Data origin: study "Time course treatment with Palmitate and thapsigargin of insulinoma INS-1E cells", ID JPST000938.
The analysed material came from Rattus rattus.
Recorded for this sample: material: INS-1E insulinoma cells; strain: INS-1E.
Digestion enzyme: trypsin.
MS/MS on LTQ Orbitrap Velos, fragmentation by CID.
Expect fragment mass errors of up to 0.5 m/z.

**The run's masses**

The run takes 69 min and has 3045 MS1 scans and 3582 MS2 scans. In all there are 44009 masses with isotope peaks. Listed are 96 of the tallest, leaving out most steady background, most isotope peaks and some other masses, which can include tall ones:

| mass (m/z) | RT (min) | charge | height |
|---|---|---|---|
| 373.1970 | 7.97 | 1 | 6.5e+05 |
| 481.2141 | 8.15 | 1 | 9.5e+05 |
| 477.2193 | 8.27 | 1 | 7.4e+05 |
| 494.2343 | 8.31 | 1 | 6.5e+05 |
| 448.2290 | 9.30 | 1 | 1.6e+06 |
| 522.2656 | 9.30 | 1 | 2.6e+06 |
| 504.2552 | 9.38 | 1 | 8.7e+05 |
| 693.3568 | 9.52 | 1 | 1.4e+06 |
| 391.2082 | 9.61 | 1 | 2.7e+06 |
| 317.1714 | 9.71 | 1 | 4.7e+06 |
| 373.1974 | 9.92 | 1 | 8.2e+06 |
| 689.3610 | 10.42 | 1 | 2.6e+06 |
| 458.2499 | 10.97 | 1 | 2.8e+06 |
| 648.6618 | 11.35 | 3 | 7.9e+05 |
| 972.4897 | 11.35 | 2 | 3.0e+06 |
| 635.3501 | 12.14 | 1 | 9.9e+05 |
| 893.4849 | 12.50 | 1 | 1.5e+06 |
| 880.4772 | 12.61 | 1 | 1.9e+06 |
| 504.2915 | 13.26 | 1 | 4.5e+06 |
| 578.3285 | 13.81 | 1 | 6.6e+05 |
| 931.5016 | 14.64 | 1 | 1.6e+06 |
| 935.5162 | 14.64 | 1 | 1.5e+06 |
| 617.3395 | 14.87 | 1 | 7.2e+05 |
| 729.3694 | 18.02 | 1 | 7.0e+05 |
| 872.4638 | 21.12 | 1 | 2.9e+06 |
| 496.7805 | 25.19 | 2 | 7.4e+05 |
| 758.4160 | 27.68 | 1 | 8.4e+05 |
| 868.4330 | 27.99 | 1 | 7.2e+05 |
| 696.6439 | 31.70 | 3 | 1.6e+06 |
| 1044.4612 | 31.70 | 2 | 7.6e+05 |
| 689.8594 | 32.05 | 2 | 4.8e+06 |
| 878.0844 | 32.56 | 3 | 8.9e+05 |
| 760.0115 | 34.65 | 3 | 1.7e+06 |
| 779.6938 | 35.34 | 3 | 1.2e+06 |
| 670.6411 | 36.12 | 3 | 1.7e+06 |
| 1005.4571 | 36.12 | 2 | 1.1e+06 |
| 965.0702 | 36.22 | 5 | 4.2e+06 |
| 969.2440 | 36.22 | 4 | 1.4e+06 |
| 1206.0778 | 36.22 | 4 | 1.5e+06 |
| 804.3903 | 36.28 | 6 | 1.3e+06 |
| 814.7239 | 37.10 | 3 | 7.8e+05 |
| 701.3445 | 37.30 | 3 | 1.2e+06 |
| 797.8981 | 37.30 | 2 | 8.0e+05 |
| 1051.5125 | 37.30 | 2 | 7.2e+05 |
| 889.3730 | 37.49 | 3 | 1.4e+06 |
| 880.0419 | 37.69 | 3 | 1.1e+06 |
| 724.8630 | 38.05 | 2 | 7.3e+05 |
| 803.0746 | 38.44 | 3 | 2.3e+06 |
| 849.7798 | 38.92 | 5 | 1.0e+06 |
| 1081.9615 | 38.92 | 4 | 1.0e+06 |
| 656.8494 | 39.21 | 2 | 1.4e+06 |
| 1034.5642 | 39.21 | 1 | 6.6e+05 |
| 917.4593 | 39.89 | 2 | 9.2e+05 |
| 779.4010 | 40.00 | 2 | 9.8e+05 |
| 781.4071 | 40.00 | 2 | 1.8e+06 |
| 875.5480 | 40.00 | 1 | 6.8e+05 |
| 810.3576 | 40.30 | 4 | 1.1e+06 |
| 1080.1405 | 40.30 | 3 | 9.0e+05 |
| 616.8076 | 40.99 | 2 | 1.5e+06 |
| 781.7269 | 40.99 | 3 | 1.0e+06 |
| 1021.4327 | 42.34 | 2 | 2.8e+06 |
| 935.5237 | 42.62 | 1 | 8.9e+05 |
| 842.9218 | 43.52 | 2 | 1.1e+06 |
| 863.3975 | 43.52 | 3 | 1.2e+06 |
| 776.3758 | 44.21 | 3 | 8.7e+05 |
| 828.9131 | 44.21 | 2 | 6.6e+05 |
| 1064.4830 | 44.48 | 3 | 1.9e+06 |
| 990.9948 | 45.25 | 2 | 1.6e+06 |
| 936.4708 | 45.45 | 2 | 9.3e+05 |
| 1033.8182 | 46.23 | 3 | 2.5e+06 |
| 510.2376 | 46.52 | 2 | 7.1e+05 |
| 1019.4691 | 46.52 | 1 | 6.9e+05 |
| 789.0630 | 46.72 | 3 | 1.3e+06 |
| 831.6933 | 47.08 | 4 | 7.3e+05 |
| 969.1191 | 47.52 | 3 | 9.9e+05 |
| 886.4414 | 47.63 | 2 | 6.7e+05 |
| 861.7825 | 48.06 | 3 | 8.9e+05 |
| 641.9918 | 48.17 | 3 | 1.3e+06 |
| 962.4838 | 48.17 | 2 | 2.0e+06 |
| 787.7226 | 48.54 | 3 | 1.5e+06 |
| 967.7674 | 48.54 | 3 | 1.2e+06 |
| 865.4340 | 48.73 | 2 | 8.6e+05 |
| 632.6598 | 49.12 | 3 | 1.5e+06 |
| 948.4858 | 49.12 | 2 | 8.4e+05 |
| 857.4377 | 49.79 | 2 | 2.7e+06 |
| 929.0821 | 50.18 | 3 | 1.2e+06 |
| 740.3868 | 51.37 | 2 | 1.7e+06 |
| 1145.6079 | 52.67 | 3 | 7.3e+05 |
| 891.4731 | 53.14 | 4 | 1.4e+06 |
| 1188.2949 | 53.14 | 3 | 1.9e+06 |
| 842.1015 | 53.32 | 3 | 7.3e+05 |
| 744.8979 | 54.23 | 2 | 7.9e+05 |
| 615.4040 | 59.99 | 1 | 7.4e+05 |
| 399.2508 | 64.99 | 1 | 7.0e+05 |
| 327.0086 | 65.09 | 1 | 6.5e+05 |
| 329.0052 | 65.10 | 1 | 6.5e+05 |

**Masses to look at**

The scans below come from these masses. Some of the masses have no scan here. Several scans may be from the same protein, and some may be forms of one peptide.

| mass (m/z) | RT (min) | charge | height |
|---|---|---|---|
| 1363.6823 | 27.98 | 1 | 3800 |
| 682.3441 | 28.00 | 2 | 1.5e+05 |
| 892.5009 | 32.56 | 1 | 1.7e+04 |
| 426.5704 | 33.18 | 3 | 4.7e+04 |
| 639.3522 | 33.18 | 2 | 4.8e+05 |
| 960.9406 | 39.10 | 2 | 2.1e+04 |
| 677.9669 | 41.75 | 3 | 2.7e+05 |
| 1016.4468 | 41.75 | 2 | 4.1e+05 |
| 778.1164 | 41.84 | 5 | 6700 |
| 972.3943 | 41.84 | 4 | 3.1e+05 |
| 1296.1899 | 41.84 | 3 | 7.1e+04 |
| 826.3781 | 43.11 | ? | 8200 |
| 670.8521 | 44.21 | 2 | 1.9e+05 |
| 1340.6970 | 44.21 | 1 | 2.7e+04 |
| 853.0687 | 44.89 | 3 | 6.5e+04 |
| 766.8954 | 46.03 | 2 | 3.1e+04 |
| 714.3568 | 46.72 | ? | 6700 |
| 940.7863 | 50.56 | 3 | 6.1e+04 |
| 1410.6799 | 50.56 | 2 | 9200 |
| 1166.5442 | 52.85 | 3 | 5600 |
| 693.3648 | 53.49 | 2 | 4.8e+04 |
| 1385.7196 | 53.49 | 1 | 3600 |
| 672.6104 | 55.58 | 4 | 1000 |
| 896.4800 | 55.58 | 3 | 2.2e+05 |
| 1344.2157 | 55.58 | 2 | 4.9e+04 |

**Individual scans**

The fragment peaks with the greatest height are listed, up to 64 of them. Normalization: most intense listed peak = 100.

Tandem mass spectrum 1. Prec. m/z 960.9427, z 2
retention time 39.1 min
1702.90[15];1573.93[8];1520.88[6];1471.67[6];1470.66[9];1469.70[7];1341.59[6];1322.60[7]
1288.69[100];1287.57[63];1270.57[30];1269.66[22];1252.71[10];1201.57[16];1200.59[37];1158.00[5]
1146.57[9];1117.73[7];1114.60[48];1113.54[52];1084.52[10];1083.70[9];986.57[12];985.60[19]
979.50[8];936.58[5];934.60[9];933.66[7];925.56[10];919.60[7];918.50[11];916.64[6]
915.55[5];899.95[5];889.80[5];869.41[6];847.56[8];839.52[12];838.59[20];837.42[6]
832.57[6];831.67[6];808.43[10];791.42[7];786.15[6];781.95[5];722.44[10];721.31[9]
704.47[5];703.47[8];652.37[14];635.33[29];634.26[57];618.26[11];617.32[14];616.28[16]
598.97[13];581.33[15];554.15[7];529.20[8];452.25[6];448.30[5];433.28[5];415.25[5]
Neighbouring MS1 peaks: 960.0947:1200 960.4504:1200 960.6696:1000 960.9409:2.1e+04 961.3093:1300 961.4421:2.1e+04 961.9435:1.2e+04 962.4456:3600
Peptide candidates:
#1 [iTRAQ8plex]-FEAGEFQSSPSTENS, 0.99
Marked peaks: 634.26 (y6); 721.31 (y7); 808.43 (y8); 1469.70 (y14); 452.25 (b1); 581.33 (b2); 652.37 (b3); 838.59 (b5); 985.60 (b6); 1113.54 (b7); 1200.59 (b8); 1287.57 (b9); 1471.67 (b11); 433.28 (y4-NH3); 616.28 (y6-H2O); 791.42 (y8-NH3); 1322.60 (y13-H2O); 1270.57 (b9-NH3); 1269.66 (b9-H2O or y12); 635.33 (y6 iso1); 839.52 (b5 iso1); 986.57 (b6 iso1); 1201.57 (b8 iso1)

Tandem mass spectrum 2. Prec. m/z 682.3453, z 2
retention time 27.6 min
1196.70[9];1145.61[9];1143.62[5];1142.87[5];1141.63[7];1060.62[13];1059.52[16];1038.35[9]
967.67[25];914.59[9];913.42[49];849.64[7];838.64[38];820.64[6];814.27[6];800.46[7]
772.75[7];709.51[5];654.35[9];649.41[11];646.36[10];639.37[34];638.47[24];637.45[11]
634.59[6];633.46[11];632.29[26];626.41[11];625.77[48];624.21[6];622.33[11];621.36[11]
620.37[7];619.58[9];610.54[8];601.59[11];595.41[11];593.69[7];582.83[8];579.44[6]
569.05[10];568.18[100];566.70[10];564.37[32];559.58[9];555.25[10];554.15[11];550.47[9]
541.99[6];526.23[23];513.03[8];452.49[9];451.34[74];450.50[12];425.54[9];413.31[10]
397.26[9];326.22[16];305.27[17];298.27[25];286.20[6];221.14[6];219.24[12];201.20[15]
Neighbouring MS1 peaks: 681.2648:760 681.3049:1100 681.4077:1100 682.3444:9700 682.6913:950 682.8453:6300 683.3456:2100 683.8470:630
Peptide candidates:
#1 [Acetyl]-ADPAEC[Carbamidomethyl]NIK[iTRAQ8plex], 0.99
Marked peaks: 451.34 (y1); 564.37 (y2); 838.64 (y4); 967.67 (y5); 568.18 (y7++); 625.77 (y8++); 326.22 (b3); 397.26 (b4); 526.23 (b5); 800.46 (b7); 913.42 (b8); 201.20 (a2); 298.27 (a3); 452.49 (y1 iso1); 914.59 (b8 iso1)

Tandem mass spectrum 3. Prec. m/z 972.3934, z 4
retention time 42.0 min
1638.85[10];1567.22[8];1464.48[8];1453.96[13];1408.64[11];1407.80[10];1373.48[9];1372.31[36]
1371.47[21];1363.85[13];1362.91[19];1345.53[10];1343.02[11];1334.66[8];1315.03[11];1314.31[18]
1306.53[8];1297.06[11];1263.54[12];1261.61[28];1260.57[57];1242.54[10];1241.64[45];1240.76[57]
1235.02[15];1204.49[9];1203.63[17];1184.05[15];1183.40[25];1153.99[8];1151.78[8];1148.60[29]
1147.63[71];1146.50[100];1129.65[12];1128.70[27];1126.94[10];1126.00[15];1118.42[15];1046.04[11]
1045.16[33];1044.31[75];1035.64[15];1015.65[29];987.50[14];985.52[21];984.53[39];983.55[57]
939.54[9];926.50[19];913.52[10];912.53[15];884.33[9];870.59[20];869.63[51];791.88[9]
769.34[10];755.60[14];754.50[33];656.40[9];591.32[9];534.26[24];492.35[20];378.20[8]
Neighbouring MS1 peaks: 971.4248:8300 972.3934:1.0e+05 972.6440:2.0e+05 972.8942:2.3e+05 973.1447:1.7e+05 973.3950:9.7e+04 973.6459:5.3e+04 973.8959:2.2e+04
Peptide candidates:
#1 [iTRAQ8plex]-GGDGYDGGYGGFDDYGGYNNYGYGNDGFDDRM[Oxidation]R, 0.90
Marked peaks: 912.53 (y7); 1015.65 (y17++); 1044.31 (y18++); 1183.40 (y20++); 1240.76 (y21++); 1314.31 (y22++); 1371.47 (y24++); 1567.22 (y28++); 534.26 (b3); 591.32 (b4); 754.50 (b5); 869.63 (b6); 926.50 (b7); 983.55 (b8); 1146.50 (b9); 1203.63 (b10); 1260.57 (b11); 1407.80 (b12); 1235.02 (b21++); 1263.54 (b22++); 1345.53 (b23++); 1638.85 (b29-H2O++); 755.60 (b5 iso1); 870.59 (b6 iso1); 913.52 (y7 iso1); 984.53 (b8 iso1); 1147.63 (b9 iso1); 1204.49 (b10 iso1); 1261.61 (b11 iso1)

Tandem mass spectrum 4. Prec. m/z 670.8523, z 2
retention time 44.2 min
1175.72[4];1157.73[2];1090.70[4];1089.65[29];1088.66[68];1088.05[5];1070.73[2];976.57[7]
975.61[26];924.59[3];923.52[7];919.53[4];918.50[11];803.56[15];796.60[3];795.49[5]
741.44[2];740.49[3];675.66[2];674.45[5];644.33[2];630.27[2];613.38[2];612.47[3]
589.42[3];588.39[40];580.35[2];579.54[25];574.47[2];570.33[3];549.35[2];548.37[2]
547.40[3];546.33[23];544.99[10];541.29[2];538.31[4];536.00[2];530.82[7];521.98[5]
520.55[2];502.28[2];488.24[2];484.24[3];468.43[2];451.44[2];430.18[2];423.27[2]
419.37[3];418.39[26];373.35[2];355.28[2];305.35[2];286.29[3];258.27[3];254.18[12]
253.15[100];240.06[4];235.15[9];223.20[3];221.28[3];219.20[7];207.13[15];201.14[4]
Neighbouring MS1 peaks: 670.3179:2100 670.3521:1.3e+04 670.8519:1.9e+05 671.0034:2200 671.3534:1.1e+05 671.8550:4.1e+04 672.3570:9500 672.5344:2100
Peptide candidates:
#1 [iTRAQ8plex]-LQQEDGISF, 0.99
Marked peaks: 253.15 (y2); 538.31 (y5); 795.49 (y7); 923.52 (y8); 418.39 (b1); 546.33 (b2); 674.45 (b3); 803.56 (b4); 918.50 (b5); 975.61 (b6); 1088.66 (b7); 1175.72 (b8); 235.15 (y2-H2O); 1070.73 (b7-H2O); 1157.73 (b8-H2O); 419.37 (b1 iso1); 547.40 (b2 iso1); 796.60 (y7 iso1); 919.53 (b5 iso1); 924.59 (y8 iso1); 976.57 (b6 iso1); 1089.65 (b7 iso1)

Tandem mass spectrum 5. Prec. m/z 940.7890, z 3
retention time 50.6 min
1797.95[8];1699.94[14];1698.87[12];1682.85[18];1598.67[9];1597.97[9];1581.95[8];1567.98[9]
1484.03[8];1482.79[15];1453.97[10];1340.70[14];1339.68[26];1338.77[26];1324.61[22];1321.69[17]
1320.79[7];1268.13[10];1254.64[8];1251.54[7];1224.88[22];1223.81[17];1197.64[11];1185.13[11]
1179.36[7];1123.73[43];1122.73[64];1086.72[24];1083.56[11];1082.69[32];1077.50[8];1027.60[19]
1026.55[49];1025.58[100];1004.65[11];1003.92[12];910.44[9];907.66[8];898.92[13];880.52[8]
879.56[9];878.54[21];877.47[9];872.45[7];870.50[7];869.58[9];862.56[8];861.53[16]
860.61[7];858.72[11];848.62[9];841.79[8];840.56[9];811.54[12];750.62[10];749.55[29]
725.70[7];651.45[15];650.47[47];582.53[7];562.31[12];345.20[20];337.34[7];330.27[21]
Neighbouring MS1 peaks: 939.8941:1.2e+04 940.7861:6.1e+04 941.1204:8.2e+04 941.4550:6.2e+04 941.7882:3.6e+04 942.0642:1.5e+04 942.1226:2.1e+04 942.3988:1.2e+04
Peptide candidates:
#1 [iTRAQ8plex]-M[Oxidation]C[Carbamidomethyl]IN[Deamidated]SVGNGDIDTPFEVSQFLR, 0.90
#2 [iTRAQ8plex]-M[Oxidation]C[Carbamidomethyl]INSVGN[Deamidated]GDIDTPFEVSQFLR, 0.05
The site of the modification is ambiguous.
Marked peaks, taking the likeliest candidate: 650.47 (y5); 749.55 (y6); 878.54 (y7); 1025.58 (y8); 1122.73 (y9); 1223.81 (y10); 1338.77 (y11); 869.58 (y15++); 840.56 (b4); 1197.64 (b8); 1254.64 (b9); 1482.79 (b11); 1698.87 (b13); 861.53 (y7-NH3); 1320.79 (y11-H2O); 1321.69 (y11-NH3); 910.44 (b5-NH3); 651.45 (y5 iso1); 750.62 (y6 iso1); 862.56 (y7-NH3 iso1); 879.56 (y7 iso1); 1123.73 (y9 iso1); 1339.68 (y11 iso1); 1699.94 (b13 iso1)

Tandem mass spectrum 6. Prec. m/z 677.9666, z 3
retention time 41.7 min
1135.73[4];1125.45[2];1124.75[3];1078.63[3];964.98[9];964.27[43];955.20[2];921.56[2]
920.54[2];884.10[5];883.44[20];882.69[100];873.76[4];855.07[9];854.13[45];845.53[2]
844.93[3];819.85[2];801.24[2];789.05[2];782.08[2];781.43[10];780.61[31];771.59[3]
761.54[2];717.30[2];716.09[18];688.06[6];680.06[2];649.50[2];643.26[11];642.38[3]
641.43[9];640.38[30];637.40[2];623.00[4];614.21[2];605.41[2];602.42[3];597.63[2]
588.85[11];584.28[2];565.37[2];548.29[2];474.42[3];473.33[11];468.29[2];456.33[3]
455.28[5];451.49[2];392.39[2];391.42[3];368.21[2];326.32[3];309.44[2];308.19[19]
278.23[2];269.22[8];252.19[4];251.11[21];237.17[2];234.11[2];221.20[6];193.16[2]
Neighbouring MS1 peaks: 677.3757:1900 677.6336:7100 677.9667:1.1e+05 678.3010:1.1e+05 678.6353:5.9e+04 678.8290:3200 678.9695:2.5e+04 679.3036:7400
Peptide candidates:
#1 [iTRAQ8plex]-YGDFRADDADEFGYS, 0.99
Marked peaks: 269.22 (y2); 326.32 (y3); 473.33 (y4); 602.42 (y5); 640.38 (b3); 565.37 (b7++); 623.00 (b8++); 716.09 (b10++); 780.61 (b11++); 854.13 (b12++); 882.69 (b13++); 964.27 (b14++); 251.11 (y2-H2O); 308.19 (y3-H2O); 455.28 (y4-H2O); 649.50 (b9-H2O++); 844.93 (b12-H2O++); 474.42 (y4 iso1); 641.43 (b3 iso1)

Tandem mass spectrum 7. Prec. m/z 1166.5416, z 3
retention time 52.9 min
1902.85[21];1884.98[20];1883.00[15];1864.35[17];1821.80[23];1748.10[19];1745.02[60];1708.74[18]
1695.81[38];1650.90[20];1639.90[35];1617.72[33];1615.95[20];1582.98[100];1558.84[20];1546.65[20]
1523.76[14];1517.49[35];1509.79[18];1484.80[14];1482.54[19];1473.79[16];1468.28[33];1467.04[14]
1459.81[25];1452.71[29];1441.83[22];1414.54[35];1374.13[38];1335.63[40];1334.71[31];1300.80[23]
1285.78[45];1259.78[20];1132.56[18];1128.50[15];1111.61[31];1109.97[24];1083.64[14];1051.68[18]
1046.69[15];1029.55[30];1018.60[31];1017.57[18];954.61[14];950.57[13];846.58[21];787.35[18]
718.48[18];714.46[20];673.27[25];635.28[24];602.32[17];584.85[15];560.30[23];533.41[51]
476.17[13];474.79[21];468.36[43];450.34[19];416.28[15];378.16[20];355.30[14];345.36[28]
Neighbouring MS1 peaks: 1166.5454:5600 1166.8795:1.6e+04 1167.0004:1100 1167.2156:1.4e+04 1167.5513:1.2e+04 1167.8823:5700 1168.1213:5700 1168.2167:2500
Peptide candidates:
#1 [iTRAQ8plex]-IDQIEDLQDQLEDM[Oxidation]M[Oxidation]EDANEIQEALGR, 0.90
Marked peaks: 345.36 (y3); 416.28 (y4); 1029.55 (y9); 1883.00 (y16); 533.41 (b2); 1018.60 (b6); 1259.78 (b8); 1615.95 (b11); 1745.02 (b12); 1083.64 (y10-NH3); 1484.80 (b10-H2O); 1468.28 (b22-H2O++); 673.27 (y6 or y12++)

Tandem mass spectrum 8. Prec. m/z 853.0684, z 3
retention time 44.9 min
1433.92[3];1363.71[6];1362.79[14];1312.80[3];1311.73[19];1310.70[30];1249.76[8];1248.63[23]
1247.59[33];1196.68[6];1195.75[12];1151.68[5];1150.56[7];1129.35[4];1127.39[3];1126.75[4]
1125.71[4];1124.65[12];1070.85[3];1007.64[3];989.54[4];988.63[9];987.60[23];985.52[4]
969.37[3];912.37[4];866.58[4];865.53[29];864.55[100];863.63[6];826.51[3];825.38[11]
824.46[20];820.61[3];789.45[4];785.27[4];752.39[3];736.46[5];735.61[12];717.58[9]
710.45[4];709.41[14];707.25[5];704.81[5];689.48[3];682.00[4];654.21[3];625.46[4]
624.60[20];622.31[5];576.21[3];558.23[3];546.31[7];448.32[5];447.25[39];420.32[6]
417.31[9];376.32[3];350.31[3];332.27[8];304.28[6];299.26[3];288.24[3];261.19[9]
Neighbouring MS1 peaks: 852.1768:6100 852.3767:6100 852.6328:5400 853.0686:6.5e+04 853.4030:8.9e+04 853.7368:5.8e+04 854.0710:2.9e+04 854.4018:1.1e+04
Peptide candidates:
#1 [iTRAQ8plex]-DTTLEPYADPYYDYEIER, 0.99
Marked peaks: 304.28 (y2); 417.31 (y3); 546.31 (y4); 709.41 (y5); 824.46 (y6); 987.60 (y7); 1150.56 (y8); 1247.59 (y9); 624.60 (y9++); 1362.79 (y10); 682.00 (y10++); 717.58 (y11++); 420.32 (b1); 261.19 (b2++); 622.31 (b3); 735.61 (b4); 864.55 (b5); 1124.65 (b7); 1195.75 (b8); 1310.70 (b9); 710.45 (y5 iso1); 736.46 (b4 iso1); 825.38 (y6 iso1); 865.53 (b5 iso1); 988.63 (y7 iso1); 1125.71 (b7 iso1); 1151.68 (y8 iso1); 1196.68 (b8 iso1); 1248.63 (y9 iso1); 1311.73 (b9 iso1); 1363.71 (y10 iso1)

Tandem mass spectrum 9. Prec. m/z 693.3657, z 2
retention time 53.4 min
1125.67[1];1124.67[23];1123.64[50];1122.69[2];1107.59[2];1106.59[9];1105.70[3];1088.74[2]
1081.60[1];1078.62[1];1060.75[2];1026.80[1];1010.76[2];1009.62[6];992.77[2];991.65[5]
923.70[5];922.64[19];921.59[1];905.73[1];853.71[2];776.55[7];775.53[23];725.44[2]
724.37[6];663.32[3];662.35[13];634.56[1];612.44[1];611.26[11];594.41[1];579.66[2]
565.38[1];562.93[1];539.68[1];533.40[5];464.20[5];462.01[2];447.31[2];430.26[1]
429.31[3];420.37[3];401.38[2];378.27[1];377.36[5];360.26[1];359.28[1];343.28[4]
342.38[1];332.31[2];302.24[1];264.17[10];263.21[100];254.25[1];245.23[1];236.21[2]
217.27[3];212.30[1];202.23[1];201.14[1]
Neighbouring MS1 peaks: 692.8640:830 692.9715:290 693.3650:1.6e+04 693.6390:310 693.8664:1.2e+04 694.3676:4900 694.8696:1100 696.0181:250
Peptide candidates:
#1 [iTRAQ8plex]-DLELFSNPF, 0.99
Marked peaks: 263.21 (y2); 377.36 (y3); 464.20 (y4); 611.26 (y5); 724.37 (y6); 420.37 (b1); 533.40 (b2); 662.35 (b3); 775.53 (b4); 922.64 (b5); 1009.62 (b6); 1123.64 (b7); 991.65 (b6-H2O); 1105.70 (b7-H2O); 1106.59 (b7-NH3); 378.27 (y3 iso1); 612.44 (y5 iso1); 663.32 (b3 iso1); 725.44 (y6 iso1); 776.55 (b4 iso1); 923.70 (b5 iso1); 992.77 (b6-H2O iso1); 1010.76 (b6 iso1); 1107.59 (b7-NH3 iso1); 1124.67 (b7 iso1)

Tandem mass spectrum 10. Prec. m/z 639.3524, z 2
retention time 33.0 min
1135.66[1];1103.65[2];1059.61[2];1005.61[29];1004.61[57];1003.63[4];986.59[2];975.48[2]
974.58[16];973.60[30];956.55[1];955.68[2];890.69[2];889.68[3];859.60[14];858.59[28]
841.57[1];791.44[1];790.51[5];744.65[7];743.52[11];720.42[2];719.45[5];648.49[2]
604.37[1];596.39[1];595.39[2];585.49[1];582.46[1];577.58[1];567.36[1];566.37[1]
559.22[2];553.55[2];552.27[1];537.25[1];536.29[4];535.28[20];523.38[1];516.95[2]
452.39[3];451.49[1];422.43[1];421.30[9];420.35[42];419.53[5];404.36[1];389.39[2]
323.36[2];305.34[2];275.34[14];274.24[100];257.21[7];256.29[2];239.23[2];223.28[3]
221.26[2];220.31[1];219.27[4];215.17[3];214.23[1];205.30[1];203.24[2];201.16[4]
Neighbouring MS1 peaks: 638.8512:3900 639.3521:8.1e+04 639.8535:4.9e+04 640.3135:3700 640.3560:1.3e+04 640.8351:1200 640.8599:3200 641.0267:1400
Peptide candidates:
#1 [iTRAQ8plex]-N[Deamidated]DLAAVDVR, 0.98
Marked peaks: 274.24 (y2); 389.39 (y3); 743.52 (y7); 858.59 (y8); 420.35 (b1); 535.28 (b2); 648.49 (b3); 719.45 (b4); 790.51 (b5); 889.68 (b6); 1004.61 (b7); 257.21 (y2-NH3); 421.30 (b1 iso1); 536.29 (b2 iso1); 720.42 (b4 iso1); 744.65 (y7 iso1); 791.44 (b5 iso1); 859.60 (y8 iso1); 890.69 (b6 iso1); 1005.61 (b7 iso1)

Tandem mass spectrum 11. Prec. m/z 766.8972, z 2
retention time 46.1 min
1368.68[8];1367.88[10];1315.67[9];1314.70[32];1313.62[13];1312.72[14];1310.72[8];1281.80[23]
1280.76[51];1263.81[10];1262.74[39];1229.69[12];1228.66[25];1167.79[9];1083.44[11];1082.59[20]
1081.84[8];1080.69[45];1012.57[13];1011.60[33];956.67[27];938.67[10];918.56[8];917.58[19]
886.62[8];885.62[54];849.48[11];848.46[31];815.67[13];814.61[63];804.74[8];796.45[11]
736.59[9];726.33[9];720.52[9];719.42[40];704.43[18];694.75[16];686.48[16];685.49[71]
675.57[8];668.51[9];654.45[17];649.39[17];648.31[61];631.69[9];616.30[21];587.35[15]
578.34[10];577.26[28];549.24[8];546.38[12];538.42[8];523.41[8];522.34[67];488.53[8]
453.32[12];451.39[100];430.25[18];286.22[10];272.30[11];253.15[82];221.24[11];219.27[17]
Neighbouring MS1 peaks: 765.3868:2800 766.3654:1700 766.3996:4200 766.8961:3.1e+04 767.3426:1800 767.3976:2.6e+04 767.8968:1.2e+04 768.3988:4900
Peptide candidates:
#1 [iTRAQ8plex]-QIEELYSISM[Oxidation], 0.99
Marked peaks: 253.15 (y2); 453.32 (y4); 616.30 (y5); 546.38 (b2); 675.57 (b3); 917.58 (b5); 1080.69 (b6); 1167.79 (b7); 1280.76 (b8); 1367.88 (b9); 1082.59 (y9-H2O); 1262.74 (b8-H2O); 918.56 (b5 iso1); 1081.84 (b6 iso1); 1083.44 (y9-H2O iso1); 1263.81 (b8-H2O iso1); 1281.80 (b8 iso1); 1368.68 (b9 iso1)

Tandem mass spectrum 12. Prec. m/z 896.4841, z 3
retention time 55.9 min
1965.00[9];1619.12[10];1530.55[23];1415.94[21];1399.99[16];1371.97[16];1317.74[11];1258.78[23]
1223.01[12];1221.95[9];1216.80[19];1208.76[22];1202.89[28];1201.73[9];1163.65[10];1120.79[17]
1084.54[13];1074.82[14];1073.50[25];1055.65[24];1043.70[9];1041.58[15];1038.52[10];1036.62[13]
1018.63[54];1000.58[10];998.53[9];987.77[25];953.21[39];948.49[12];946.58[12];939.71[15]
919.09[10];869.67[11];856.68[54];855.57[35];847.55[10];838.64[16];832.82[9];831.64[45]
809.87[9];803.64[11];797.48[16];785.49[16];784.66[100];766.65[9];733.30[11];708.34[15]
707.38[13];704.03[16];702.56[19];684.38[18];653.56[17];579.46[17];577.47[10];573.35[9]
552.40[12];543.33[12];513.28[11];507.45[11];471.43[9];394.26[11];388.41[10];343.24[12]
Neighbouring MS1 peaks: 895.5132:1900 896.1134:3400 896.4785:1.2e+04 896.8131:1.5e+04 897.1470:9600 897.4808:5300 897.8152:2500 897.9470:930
Peptide candidates:
#1 [iTRAQ8plex]-ALNVEPDGTGLTC[Carbamidomethyl]SLAPNILSQL, 0.90
Marked peaks: 573.35 (y5); 784.66 (y7); 855.57 (y8); 1055.65 (y10); 702.56 (b4); 831.64 (b5); 1043.70 (b7); 1201.73 (b9); 1258.78 (b10); 1371.97 (b11); 838.64 (y8-NH3); 471.43 (b2-H2O); 803.64 (a5); 785.49 (y7 iso1); 832.82 (b5 iso1)

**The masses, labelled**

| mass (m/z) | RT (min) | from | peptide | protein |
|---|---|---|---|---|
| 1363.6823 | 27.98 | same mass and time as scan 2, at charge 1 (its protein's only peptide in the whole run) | [Acetyl]-ADPAEC[Carbamidomethyl]NIK[iTRAQ8plex] | Kif5b (rests on one peptide) |
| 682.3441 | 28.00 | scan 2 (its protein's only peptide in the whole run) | [Acetyl]-ADPAEC[Carbamidomethyl]NIK[iTRAQ8plex] | Kif5b (rests on one peptide) |
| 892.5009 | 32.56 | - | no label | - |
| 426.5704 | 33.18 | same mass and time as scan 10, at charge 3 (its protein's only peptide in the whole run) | [iTRAQ8plex]-N[Deamidated]DLAAVDVR | Ncl (rests on one peptide) |
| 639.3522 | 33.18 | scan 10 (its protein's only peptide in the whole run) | [iTRAQ8plex]-N[Deamidated]DLAAVDVR | Ncl (rests on one peptide) |
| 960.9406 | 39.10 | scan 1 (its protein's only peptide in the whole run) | [iTRAQ8plex]-FEAGEFQSSPSTENS | Coa6 (rests on one peptide) |
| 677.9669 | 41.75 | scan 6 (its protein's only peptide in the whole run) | [iTRAQ8plex]-YGDFRADDADEFGYS | Snd1 (rests on one peptide) |
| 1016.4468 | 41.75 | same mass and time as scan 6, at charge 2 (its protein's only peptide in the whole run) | [iTRAQ8plex]-YGDFRADDADEFGYS | Snd1 (rests on one peptide) |
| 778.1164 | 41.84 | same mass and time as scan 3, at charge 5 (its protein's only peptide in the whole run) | [iTRAQ8plex]-GGDGYDGGYGGFDDYGGYNNYGYGNDGFDDRM[Oxidation]R | Hnrnph3 (rests on one peptide) |
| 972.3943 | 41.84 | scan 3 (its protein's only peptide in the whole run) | [iTRAQ8plex]-GGDGYDGGYGGFDDYGGYNNYGYGNDGFDDRM[Oxidation]R | Hnrnph3 (rests on one peptide) |
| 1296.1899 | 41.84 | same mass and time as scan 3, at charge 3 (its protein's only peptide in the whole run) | [iTRAQ8plex]-GGDGYDGGYGGFDDYGGYNNYGYGNDGFDDRM[Oxidation]R | Hnrnph3 (rests on one peptide) |
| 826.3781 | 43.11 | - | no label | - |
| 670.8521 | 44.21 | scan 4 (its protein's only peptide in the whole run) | [iTRAQ8plex]-LQQEDGISF | Cpe (rests on one peptide) |
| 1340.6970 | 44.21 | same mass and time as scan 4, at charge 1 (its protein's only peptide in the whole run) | [iTRAQ8plex]-LQQEDGISF | Cpe (rests on one peptide) |
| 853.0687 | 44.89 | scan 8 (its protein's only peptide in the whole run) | [iTRAQ8plex]-DTTLEPYADPYYDYEIER | Zc3h18 (rests on one peptide) |
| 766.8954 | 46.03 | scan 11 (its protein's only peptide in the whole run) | [iTRAQ8plex]-QIEELYSISM[Oxidation] | Acsl6 (rests on one peptide) |
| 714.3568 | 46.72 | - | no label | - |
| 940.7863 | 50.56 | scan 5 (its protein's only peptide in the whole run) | [iTRAQ8plex]-M[Oxidation]C[Carbamidomethyl]IN[Deamidated]SVGNGDIDTPFEVSQFLR (site uncertain) | Tsnax (rests on one peptide) |
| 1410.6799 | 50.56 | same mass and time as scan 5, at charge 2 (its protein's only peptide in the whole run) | [iTRAQ8plex]-M[Oxidation]C[Carbamidomethyl]IN[Deamidated]SVGNGDIDTPFEVSQFLR (site uncertain) | Tsnax (rests on one peptide) |
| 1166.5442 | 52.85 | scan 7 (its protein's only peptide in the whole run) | [iTRAQ8plex]-IDQIEDLQDQLEDM[Oxidation]M[Oxidation]EDANEIQEALGR | Chmp5 (rests on one peptide) |
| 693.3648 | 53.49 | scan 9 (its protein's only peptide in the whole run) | [iTRAQ8plex]-DLELFSNPF | Epm2aip1 (rests on one peptide) |
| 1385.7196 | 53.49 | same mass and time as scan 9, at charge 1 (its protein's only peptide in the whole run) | [iTRAQ8plex]-DLELFSNPF | Epm2aip1 (rests on one peptide) |
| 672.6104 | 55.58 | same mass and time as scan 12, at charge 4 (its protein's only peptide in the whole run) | [iTRAQ8plex]-ALNVEPDGTGLTC[Carbamidomethyl]SLAPNILSQL | Prdx5 (rests on one peptide) |
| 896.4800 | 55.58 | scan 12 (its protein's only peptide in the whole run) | [iTRAQ8plex]-ALNVEPDGTGLTC[Carbamidomethyl]SLAPNILSQL | Prdx5 (rests on one peptide) |
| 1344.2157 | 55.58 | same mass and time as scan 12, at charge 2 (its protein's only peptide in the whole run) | [iTRAQ8plex]-ALNVEPDGTGLTC[Carbamidomethyl]SLAPNILSQL | Prdx5 (rests on one peptide) |